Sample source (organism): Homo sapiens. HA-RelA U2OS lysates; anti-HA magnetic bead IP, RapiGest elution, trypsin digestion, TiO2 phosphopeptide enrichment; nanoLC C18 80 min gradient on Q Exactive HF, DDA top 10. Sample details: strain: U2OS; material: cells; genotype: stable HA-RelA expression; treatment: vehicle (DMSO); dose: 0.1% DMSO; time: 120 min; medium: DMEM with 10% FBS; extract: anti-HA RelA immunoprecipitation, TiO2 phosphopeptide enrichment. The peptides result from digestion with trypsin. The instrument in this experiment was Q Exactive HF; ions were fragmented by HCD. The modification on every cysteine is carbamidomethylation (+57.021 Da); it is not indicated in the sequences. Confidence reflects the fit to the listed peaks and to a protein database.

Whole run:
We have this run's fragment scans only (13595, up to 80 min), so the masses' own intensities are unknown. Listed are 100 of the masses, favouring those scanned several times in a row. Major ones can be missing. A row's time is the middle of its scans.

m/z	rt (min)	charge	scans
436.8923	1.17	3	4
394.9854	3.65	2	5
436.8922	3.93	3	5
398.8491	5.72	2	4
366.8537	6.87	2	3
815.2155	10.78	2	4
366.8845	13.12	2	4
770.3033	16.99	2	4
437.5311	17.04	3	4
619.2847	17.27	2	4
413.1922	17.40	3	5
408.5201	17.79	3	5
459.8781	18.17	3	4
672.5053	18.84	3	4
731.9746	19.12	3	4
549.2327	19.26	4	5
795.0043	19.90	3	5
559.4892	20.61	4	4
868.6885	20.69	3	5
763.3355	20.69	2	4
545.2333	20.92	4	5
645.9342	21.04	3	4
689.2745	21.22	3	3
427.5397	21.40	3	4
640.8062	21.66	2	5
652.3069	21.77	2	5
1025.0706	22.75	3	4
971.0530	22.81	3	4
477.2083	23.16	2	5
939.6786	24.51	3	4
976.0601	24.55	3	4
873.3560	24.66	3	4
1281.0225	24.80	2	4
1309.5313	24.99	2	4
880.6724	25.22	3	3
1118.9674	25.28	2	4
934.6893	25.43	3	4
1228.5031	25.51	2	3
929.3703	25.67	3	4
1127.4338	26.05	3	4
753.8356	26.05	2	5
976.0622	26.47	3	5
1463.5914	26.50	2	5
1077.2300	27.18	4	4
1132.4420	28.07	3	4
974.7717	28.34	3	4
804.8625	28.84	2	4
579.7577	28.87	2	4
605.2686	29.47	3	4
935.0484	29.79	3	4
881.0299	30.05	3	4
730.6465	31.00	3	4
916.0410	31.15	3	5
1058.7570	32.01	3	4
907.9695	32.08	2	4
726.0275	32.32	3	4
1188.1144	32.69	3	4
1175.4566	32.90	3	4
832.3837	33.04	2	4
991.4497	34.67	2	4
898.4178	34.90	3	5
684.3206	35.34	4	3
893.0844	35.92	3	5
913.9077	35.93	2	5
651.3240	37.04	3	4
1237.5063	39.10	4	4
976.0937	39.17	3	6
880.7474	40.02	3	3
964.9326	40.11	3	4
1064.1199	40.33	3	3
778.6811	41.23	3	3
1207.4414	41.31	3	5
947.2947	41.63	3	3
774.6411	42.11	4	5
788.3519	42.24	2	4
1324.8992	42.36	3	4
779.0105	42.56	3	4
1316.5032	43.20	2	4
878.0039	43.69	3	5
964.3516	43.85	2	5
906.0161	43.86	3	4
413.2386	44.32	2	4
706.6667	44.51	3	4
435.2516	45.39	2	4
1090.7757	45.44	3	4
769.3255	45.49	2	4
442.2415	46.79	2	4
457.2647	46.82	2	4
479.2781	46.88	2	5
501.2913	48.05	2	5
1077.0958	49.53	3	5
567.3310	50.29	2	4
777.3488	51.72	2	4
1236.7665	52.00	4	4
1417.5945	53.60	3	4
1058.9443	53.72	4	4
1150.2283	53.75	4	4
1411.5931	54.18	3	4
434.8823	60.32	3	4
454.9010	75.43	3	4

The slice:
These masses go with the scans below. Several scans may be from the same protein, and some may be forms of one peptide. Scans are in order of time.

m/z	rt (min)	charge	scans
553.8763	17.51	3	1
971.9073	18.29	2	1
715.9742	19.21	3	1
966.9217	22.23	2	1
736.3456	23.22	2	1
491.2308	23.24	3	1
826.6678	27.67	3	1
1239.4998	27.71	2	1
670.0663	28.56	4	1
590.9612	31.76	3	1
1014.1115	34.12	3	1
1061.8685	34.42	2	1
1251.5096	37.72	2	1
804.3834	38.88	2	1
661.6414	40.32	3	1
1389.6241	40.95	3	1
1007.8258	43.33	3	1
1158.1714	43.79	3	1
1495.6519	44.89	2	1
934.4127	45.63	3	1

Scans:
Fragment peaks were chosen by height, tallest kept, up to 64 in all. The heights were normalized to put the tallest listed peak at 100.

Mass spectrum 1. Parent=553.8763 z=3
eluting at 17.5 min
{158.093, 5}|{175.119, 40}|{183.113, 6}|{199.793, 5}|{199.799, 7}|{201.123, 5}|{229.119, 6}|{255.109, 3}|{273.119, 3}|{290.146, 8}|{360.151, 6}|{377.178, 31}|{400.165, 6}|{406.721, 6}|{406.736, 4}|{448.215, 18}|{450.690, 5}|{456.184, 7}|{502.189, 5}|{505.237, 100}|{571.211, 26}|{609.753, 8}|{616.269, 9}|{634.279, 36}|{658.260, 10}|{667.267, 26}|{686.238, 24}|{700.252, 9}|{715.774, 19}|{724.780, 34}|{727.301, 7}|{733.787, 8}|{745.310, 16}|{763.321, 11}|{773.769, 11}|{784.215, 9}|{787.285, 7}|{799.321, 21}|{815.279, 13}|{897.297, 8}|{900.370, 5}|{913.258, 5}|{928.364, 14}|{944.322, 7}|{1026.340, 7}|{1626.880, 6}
Peptide matches:
1. IDDRDS[Phospho]DEEGASDR	confident, 99%
Annotation: 158.093 [y1-NH3], 175.119 [y1], 201.123 [a2], 229.119 [b2], 273.119 [y2-NH3], 290.146 [y2], 360.151 [y3-NH3], 377.178 [y3], 400.165 [b7-H3PO4^2], 448.215 [y4], 502.189 [int(DDRD)], 505.237 [y5], 609.753 [y11-H3PO4^2], 616.269 [y6-H2O], 634.279 [y6], 667.267 [y12-H3PO4^2], 724.780 [y13-H3PO4^2], 745.310 [y7-H2O], 763.321 [y7], 773.769 [y13^2], 799.321 [b7-H3PO4], 897.297 [b7], 928.364 [b8-H3PO4], 1026.340 [b8]

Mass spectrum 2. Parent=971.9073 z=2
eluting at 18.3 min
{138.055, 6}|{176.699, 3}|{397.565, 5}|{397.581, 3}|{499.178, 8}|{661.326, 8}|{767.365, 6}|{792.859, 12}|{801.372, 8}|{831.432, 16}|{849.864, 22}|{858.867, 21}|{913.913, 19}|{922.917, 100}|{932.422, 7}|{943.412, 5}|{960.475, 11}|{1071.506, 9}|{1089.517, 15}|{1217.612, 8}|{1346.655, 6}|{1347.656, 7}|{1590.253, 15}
Peptide matches:
1. GADS[Phospho]GEEKEEGINREDK	confident, 99%
Annotation: 499.178 [b6-H3PO4], 661.326 [y5], 801.372 [y14-H3PO4^2], 831.432 [y7], 849.864 [b16-H3PO4^2], 922.917 [parent-H3PO4^2], 960.475 [y8], 1071.506 [y9-H2O], 1089.517 [y9], 1217.612 [y10], 1346.655 [y11], 1347.656 [y11 iso1]

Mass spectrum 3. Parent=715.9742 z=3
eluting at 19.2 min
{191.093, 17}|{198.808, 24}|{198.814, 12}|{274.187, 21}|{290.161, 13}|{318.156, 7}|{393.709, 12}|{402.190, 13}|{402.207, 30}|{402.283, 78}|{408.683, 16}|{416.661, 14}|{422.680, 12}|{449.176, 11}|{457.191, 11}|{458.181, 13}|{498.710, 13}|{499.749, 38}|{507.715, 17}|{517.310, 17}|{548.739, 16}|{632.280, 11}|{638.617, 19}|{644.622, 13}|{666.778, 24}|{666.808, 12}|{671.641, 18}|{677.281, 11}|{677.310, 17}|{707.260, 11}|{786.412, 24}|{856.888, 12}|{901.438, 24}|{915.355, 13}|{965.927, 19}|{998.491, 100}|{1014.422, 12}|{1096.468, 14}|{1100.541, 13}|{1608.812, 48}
Peptide matches: unknown

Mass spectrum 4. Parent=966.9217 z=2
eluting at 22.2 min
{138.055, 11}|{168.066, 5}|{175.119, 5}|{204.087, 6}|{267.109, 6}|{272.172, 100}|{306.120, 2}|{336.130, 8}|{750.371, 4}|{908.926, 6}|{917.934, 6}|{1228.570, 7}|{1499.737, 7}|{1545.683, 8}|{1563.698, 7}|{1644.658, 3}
Peptide matches:
1. EHS[Phospho]PSESEKEVVGADPR	fairly confident, 90%
Annotation: 175.119 [y1], 267.109 [b2], 272.172 [y2], 336.130 [b3-H3PO4], 750.371 [y14^2], 917.934 [parent-H3PO4^2], 1499.737 [y14], 1563.698 [b15-H3PO4], 1644.658 [b15-NH3]

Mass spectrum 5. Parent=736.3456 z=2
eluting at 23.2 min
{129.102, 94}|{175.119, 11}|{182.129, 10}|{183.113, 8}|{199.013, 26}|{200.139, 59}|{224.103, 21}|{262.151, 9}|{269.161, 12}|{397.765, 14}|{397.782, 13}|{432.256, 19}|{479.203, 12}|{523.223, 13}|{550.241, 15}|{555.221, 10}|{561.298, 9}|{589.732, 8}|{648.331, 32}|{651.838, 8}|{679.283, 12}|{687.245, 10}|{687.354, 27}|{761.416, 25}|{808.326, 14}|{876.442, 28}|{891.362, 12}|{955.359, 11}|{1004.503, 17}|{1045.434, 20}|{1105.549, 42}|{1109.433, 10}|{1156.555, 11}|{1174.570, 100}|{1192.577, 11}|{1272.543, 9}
Peptide matches:
1. AKS[Phospho]TQDLSEGISR	confident, 98%
Annotation: 175.119 [y1], 182.129 [b2-H2O], 183.113 [b2-NH3], 200.139 [b2], 262.151 [y2], 269.161 [b3-H3PO4], 432.256 [y4], 561.298 [y5], 648.331 [y6], 651.838 [y12-H3PO4^2], 687.354 [parent-H3PO4^2], 761.416 [y7], 876.442 [y8], 1004.503 [y9], 1105.549 [y10], 1174.570 [y11-H3PO4], 1272.543 [y11]

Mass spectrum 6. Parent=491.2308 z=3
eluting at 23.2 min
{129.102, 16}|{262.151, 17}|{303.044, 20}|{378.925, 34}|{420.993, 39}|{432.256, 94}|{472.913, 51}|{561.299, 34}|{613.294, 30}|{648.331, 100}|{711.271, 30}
The same neutral mass as scan 5, in a different charge state and at about the same time. Shared peaks include scan 5's y2, y4, y5 and y6.
Peptide matches:
1. AKS[Phospho]TQDLSEGISR	tentative, 60%
2. AKST[Phospho]QDLSEGISR	doubtful, 25%
These differ only in where the modification sits.
Annotation for the first candidate: 262.151 [y2], 432.256 [y4], 561.299 [y5], 613.294 [b6-H3PO4], 648.331 [y6], 711.271 [b6]

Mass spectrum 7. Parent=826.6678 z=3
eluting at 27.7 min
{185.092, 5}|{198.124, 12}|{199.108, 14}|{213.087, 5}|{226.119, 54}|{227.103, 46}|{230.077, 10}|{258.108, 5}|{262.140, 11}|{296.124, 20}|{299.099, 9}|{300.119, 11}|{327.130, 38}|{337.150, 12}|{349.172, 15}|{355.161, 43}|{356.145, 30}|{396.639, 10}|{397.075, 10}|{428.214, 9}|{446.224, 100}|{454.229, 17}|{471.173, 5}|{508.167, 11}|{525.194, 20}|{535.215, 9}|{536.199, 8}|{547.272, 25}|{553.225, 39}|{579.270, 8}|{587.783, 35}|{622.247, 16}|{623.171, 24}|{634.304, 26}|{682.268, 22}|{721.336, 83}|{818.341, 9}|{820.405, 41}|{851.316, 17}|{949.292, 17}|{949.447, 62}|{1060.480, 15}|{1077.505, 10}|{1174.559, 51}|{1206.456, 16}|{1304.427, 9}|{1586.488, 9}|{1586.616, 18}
Peptide matches:
1. DNS[Phospho]PEPNDPEEPQEVSSTPSDK	confident, 99%
Annotation: 185.092 [int(PS)], 198.124 [int(PQ-CO)], 199.108 [int(TP)], 213.087 [int(DP)], 226.119 [int(PQ)], 227.103 [int(PE)], 230.077 [b2], 258.108 [int(QE)], 262.140 [y2], 299.099 [b3-H3PO4], 300.119 [int(PSD)], 327.130 [int(PND)], 337.150 [int(EPQ-H2O)], 349.172 [y3], 355.161 [int(EPQ)], 356.145 [int(PEE)], 397.075 [b3], 428.214 [y4-H2O], 446.224 [y4], 454.229 [int(PQEV)], 471.173 [int(DPEE)], 525.194 [b5-H3PO4], 547.272 [y5], 553.225 [int(PEPND)], 579.270 [y11-NH3^2], 587.783 [y11^2], 622.247 [b6-H3PO4], 623.171 [b5], 634.304 [y6], 682.268 [int(PNDPEE)], 721.336 [y7], 820.405 [y8], 851.316 [b8-H3PO4], 949.292 [b8], 949.447 [y9], 1060.480 [y10-NH3], 1077.505 [y10], 1174.559 [y11], 1206.456 [b11-H3PO4], 1304.427 [b11]

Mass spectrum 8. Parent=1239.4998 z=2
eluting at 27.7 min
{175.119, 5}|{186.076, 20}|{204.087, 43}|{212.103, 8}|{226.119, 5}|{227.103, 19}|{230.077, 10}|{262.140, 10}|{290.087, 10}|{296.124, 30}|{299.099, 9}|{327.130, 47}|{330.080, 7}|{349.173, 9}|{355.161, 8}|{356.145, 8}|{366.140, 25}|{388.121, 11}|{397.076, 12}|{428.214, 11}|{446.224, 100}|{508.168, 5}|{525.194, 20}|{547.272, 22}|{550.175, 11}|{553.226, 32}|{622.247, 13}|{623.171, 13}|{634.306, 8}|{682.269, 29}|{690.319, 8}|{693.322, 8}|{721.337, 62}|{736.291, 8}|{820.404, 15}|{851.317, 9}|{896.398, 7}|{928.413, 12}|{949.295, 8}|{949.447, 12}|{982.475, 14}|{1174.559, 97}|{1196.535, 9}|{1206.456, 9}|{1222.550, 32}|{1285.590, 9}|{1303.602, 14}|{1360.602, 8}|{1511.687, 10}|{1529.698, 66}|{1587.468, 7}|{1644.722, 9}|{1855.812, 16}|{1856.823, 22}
Same neutral mass as scan 7, at another charge and at about the same time. The peaks in common include that scan's y3, y4, y5, y6, y7, y8, y9 and y11.
Peptide matches:
1. DNS[Phospho]PEPNDPEEPQEVSSTPSDK	confident, 99%
Annotation: 212.103 [int(PN)], 226.119 [int(PQ)], 227.103 [int(PE)], 230.077 [b2], 262.140 [y2], 299.099 [b3-H3PO4], 327.130 [int(PND)], 349.173 [y3], 355.161 [int(EPQ)], 356.145 [int(PEE)], 397.076 [b3], 428.214 [y4-H2O], 446.224 [y4], 525.194 [b5-H3PO4], 547.272 [y5], 553.226 [int(PEPND)], 622.247 [b6-H3PO4], 623.171 [b5], 634.306 [y6], 682.269 [int(PNDPEE)], 721.337 [y7], 736.291 [b7-H3PO4], 820.404 [y8], 851.317 [b8-H3PO4], 928.413 [y17^2], 949.295 [b8], 949.447 [y9], 1174.559 [y11], 1206.456 [b11-H3PO4], 1285.590 [y12-H2O], 1303.602 [y12], 1511.687 [y14-H2O], 1529.698 [y14], 1644.722 [y15], 1855.812 [y17], 1856.823 [y17 iso1]

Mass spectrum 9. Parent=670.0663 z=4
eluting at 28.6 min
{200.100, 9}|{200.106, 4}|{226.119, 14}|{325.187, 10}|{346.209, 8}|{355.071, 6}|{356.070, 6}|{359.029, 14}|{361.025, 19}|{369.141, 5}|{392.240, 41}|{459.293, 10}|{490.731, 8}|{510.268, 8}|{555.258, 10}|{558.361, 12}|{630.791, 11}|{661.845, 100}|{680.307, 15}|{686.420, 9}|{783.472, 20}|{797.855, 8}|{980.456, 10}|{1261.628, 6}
Peptide matches:
1. TDSQSVRHS[Phospho]PIAPSS[Phospho]PSPQVLAQK	doubtful, 20%
2. TDSQSVRHS[Phospho]PIAPSSPS[Phospho]PQVLAQK	doubtful, 10%
3. TDS[Phospho]QSVRHSPIAPSS[Phospho]PSPQVLAQK	doubtful, 10%
4. TDSQS[Phospho]VRHSPIAPSS[Phospho]PSPQVLAQK	doubtful, 10%
5. anything else	tentative, 50%
These differ only in where the modification sits.
Annotation for the first candidate: 325.187 [int(PQV)], 346.209 [y3], 392.240 [y7^2], 459.293 [y4], 490.731 [b9-H3PO4^2], 558.361 [y5], 680.307 [b12^2], 686.420 [y6], 783.472 [y7], 980.456 [b9-H3PO4], 1261.628 [b12-H3PO4]

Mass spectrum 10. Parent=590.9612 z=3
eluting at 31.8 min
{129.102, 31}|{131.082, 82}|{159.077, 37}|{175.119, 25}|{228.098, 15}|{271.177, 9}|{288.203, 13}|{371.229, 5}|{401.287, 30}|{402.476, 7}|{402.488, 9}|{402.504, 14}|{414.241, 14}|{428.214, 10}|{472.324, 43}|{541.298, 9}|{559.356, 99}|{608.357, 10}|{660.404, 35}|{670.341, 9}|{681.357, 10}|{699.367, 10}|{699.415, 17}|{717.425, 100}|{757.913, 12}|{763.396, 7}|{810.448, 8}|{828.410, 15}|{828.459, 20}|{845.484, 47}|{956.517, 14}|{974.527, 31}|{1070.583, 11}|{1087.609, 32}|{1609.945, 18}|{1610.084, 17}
Peptide matches:
1. SAS[Phospho]TEKLEQGTSALIR	leaning, 70%
2. SAST[Phospho]EKLEQGTSALIR	doubtful, 30%
These differ only in where the modification sits.
Annotation for the first candidate: 131.082 [a2], 159.077 [b2], 175.119 [y1], 228.098 [b3-H3PO4], 271.177 [y2-NH3], 288.203 [y2], 371.229 [int(EKL)], 401.287 [y3], 414.241 [y8-H2O^2], 428.214 [int(LEQG)], 472.324 [y4], 559.356 [y5], 608.357 [y11^2], 660.404 [y6], 699.367 [b7-H3PO4], 699.415 [y7-H2O], 717.425 [y7], 757.913 [y14-H3PO4^2], 828.410 [b8-H3PO4], 828.459 [y8-NH3], 845.484 [y8], 956.517 [y9-H2O], 974.527 [y9], 1070.583 [y10-NH3], 1087.609 [y10]

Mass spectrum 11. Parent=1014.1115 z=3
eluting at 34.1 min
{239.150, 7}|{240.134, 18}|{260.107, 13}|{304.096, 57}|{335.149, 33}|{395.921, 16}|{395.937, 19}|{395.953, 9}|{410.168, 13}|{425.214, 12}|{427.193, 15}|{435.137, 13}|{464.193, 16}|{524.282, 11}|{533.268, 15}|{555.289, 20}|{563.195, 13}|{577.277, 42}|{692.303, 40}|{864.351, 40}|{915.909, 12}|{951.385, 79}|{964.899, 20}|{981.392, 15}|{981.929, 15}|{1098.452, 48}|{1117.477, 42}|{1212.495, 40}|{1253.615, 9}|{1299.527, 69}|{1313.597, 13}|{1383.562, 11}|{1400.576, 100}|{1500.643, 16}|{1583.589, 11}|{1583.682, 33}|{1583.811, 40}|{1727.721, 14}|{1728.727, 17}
Peptide matches:
1. DGMMQKPGSNAPVGGNVTSNFSGDDLECR	confident, 99%
Annotation: 260.107 [int(MQ)], 304.096 [b3], 335.149 [y2], 425.214 [int(PVGGN)], 427.193 [int(PGSNA)], 435.137 [b4], 464.193 [y3], 524.282 [int(PVGGNV)], 563.195 [b5], 577.277 [y4], 692.303 [y5], 864.351 [y7], 951.385 [y8], 1098.452 [y9], 1117.477 [b11], 1212.495 [y10], 1299.527 [y11], 1313.597 [b13], 1400.576 [y12], 1727.721 [y16], 1728.727 [y16 iso1]

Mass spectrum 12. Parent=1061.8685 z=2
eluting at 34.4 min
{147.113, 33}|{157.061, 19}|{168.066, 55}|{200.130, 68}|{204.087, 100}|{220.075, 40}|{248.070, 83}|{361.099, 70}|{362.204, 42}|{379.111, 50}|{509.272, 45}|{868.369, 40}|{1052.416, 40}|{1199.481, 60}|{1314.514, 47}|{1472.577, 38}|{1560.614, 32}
Peptide matches:
1. CSMSSSADFS[Phospho]DEDDFSQK	confident, 99%
Annotation: 147.113 [y1], 220.075 [a2], 248.070 [b2], 361.099 [b3-H2O], 362.204 [y3], 379.111 [b3], 509.272 [y4], 868.369 [y7], 1052.416 [y9-H3PO4], 1199.481 [y10-H3PO4], 1314.514 [y11-H3PO4], 1472.577 [y13-H3PO4]

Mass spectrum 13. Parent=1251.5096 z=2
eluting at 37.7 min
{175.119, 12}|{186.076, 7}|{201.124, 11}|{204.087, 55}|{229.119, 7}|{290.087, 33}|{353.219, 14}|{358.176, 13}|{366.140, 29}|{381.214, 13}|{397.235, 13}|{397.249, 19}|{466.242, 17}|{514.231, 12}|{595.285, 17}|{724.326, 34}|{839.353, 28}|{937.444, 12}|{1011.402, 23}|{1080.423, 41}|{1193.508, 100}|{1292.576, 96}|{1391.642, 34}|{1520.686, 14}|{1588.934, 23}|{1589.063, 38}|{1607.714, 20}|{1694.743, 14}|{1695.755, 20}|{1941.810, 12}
Peptide matches:
1. EVFSSCSSEVVLS[Phospho]GDDEEYQR	confident, 99%
Annotation: 175.119 [y1], 201.124 [a2], 229.119 [b2], 358.176 [b3-H2O], 466.242 [y3], 595.285 [y4], 724.326 [y5], 839.353 [y6], 1011.402 [y8], 1080.423 [y9-H3PO4], 1193.508 [b11-H2O], 1292.576 [y11-H3PO4], 1391.642 [y12-H3PO4], 1520.686 [y13-H3PO4], 1607.714 [y14-H3PO4], 1694.743 [y15-H3PO4], 1695.755 [y15-H3PO4 iso1], 1941.810 [y17-H3PO4]

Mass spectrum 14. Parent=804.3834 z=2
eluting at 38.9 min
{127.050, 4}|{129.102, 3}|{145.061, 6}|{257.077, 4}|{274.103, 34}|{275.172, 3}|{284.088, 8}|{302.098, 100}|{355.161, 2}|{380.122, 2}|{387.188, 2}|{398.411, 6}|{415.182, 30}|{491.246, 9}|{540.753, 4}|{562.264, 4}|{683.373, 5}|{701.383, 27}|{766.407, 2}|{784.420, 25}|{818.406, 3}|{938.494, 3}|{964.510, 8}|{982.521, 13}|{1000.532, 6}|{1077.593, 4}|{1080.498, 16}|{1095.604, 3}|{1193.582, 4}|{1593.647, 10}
Peptide matches: not identified

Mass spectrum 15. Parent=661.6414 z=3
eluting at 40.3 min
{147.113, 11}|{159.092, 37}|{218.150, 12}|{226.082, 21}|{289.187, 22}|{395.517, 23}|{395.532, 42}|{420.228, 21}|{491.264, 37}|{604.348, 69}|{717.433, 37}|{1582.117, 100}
Peptide matches:
1. ENSS[Phospho]PENKNWLLAMAAK	leaning, 75%
2. ENS[Phospho]SPENKNWLLAMAAK	doubtful, 15%
These differ only in where the modification sits.
Annotation for the first candidate: 147.113 [y1], 159.092 [immonium W], 218.150 [y2], 226.082 [b2-H2O], 289.187 [y3], 420.228 [y4], 491.264 [y5], 604.348 [y6], 717.433 [y7]

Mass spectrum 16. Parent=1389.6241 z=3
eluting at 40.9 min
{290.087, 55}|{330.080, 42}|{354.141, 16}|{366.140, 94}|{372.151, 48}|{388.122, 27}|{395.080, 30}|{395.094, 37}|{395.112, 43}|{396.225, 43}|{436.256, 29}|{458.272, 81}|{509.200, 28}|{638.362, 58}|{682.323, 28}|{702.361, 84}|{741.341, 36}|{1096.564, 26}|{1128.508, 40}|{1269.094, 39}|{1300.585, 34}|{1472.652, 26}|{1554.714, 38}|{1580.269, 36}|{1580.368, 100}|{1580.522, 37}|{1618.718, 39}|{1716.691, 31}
Peptide matches:
1. QNEPGLQTEDVQKPPLQMDNSVFLDDDS[Phospho]NQPM[Oxidation]PVSR via the M+2 peak	tentative, 50%
2. anything else	tentative, 50%
Annotation: 354.141 [b3-H2O], 372.151 [b3], 396.225 [int(PGLQ)], 436.256 [int(PPLQ)], 458.272 [y4], 509.200 [b5-NH3], 638.362 [y6-CH4SO], 682.323 [int(PPLQMD)], 702.361 [y6], 1128.508 [y10-H3PO4], 1300.585 [y23-H3PO4^2], 1618.718 [y14-H3PO4], 1716.691 [y14]

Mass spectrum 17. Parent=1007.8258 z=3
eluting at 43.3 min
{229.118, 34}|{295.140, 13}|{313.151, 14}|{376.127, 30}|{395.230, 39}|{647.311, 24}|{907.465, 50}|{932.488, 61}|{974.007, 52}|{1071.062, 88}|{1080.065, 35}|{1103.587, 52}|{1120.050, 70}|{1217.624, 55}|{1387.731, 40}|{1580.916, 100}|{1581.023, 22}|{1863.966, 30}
Peptide matches:
1. DLGNPNTAPPT[Phospho]PELHGINPVFLSSNPSR	fairly confident, 90%
Annotation: 229.118 [b2], 295.140 [int(PNT-H2O)], 313.151 [int(PNT)], 376.127 [int(PPT[Phospho])], 647.311 [y6], 907.465 [y8], 932.488 [y17^2], 974.007 [y18-H3PO4^2], 1071.062 [y20-H3PO4^2], 1103.587 [y10], 1120.050 [y20^2], 1217.624 [y11], 1387.731 [y13], 1863.966 [y17]

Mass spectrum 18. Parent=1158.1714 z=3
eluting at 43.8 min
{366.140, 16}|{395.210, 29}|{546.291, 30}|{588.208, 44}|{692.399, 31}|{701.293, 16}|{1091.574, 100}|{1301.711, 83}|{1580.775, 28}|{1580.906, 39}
Peptide matches:
1. CNPSNSS[Phospho]PSSAACAPSCAGDLPLPSNTPTFSIK	doubtful, 25%
2. CNPSNSSPS[Phospho]SAACAPSCAGDLPLPSNTPTFSIK	doubtful, 5%
3. CNPSNSSPSSAACAPS[Phospho]CAGDLPLPSNTPTFSIK	doubtful, 5%
4. CNPSNS[Phospho]SPSSAACAPSCAGDLPLPSNTPTFSIK	doubtful, 5%
5. anything else	tentative, 60%
These differ only in where the modification sits.
Annotation for the first candidate: 546.291 [y10^2], 588.208 [int(PSCAGD)], 692.399 [y6], 1091.574 [y10], 1301.711 [y12]

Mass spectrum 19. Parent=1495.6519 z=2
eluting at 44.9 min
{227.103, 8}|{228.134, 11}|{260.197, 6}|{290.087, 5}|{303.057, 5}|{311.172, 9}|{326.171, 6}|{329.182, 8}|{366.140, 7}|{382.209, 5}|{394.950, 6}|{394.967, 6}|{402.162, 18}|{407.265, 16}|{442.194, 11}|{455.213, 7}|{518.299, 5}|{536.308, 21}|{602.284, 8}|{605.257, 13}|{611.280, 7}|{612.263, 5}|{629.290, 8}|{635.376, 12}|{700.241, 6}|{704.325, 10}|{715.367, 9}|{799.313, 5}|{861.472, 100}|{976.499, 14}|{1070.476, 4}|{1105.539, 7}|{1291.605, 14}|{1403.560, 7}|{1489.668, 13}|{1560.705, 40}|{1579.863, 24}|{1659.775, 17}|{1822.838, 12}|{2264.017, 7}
Peptide matches:
1. NLTANDPSQEYVAS[Phospho]EGEEDPEVEFLK	confident, 99%
Annotation: 227.103 [int(PE)], 228.134 [b2], 260.197 [y2], 311.172 [b3-H2O], 326.171 [int(PEV)], 329.182 [b3], 382.209 [b4-H2O], 402.162 [int(TAND)], 407.265 [y3], 442.194 [int(PSQE)], 455.213 [int(PEVE)], 518.299 [y4-H2O], 536.308 [y4], 602.284 [int(PEVEF)], 605.257 [int(PSQEY)], 611.280 [b6-H2O], 612.263 [b6-NH3], 629.290 [b6], 635.376 [y5], 704.325 [int(PSQEYV)], 715.367 [int(PEVEFL)], 861.472 [y7], 976.499 [y8], 1070.476 [b10], 1105.539 [y9], 1291.605 [y11], 1489.668 [y13-H3PO4], 1560.705 [y14-H3PO4], 1659.775 [y15-H3PO4], 1822.838 [y16-H3PO4], 2264.017 [y20-H3PO4]

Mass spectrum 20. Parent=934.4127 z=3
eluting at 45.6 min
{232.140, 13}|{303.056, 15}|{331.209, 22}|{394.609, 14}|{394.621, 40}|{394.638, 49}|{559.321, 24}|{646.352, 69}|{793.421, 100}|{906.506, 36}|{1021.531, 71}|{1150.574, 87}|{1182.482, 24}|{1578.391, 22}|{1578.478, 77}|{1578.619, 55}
Peptide matches:
1. QPEKEEEEEAGES[Phospho]VEDIFSEVVGR	fairly confident, 90%
Annotation: 232.140 [y2], 331.209 [y3], 559.321 [y5], 646.352 [y6], 793.421 [y7], 906.506 [y8], 1021.531 [y9], 1150.574 [y10], 1182.482 [b10-NH3]

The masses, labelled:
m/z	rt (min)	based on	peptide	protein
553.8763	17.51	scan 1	IDDRDS[Phospho]DEEGASDR	DDX54
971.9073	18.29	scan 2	GADS[Phospho]GEEKEEGINREDK	PBDC1
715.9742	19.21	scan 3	unknown	-
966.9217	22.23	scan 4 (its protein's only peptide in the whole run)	EHS[Phospho]PSESEKEVVGADPR	NFX1 (rests on one peptide)
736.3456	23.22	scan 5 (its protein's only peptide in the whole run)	AKS[Phospho]TQDLSEGISR	AKAP5 (rests on one peptide)
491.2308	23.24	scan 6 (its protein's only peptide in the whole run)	AKS[Phospho]TQDLSEGISR (site uncertain)	AKAP5 (rests on one peptide)
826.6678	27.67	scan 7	DNS[Phospho]PEPNDPEEPQEVSSTPSDK	SP110
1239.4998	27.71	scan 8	DNS[Phospho]PEPNDPEEPQEVSSTPSDK	SP110
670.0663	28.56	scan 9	TDSQSVRHS[Phospho]PIAPSS[Phospho]PSPQVLAQK (only a guess)	INCENP, if the peptide is right
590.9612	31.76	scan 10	SAS[Phospho]TEKLEQGTSALIR (site uncertain)	MAP7D3
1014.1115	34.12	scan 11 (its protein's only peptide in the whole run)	DGMMQKPGSNAPVGGNVTSNFSGDDLECR	CT45A10 (rests on one peptide)
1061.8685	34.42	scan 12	CSMSSSADFS[Phospho]DEDDFSQK	DST
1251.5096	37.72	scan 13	EVFSSCSSEVVLS[Phospho]GDDEEYQR	AHNAK
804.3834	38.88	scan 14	unknown	-
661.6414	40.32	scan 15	ENSS[Phospho]PENKNWLLAMAAK (site uncertain)	DTL
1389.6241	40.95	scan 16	QNEPGLQTEDVQKPPLQMDNSVFLDDDS[Phospho]NQPM[Oxidation]PVSR via the M+2 peak (uncertain)	C1orf174, if the peptide is right
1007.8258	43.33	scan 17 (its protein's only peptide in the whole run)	DLGNPNTAPPT[Phospho]PELHGINPVFLSSNPSR	PHC1 (rests on one peptide)
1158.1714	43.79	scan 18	CNPSNSS[Phospho]PSSAACAPSCAGDLPLPSNTPTFSIK (only a guess)	DTL, if the peptide is right
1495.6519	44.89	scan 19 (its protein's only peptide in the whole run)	NLTANDPSQEYVAS[Phospho]EGEEDPEVEFLK	CIR1 (rests on one peptide)
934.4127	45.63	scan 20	QPEKEEEEEAGES[Phospho]VEDIFSEVVGR	DDX54

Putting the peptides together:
- Scans 1 and 20: 2 peptides of ATP-dependent RNA helicase DDX54 (DDX54, Q8TDD1). These scans cover residues 632-655 and 777-790 of its 881 residues.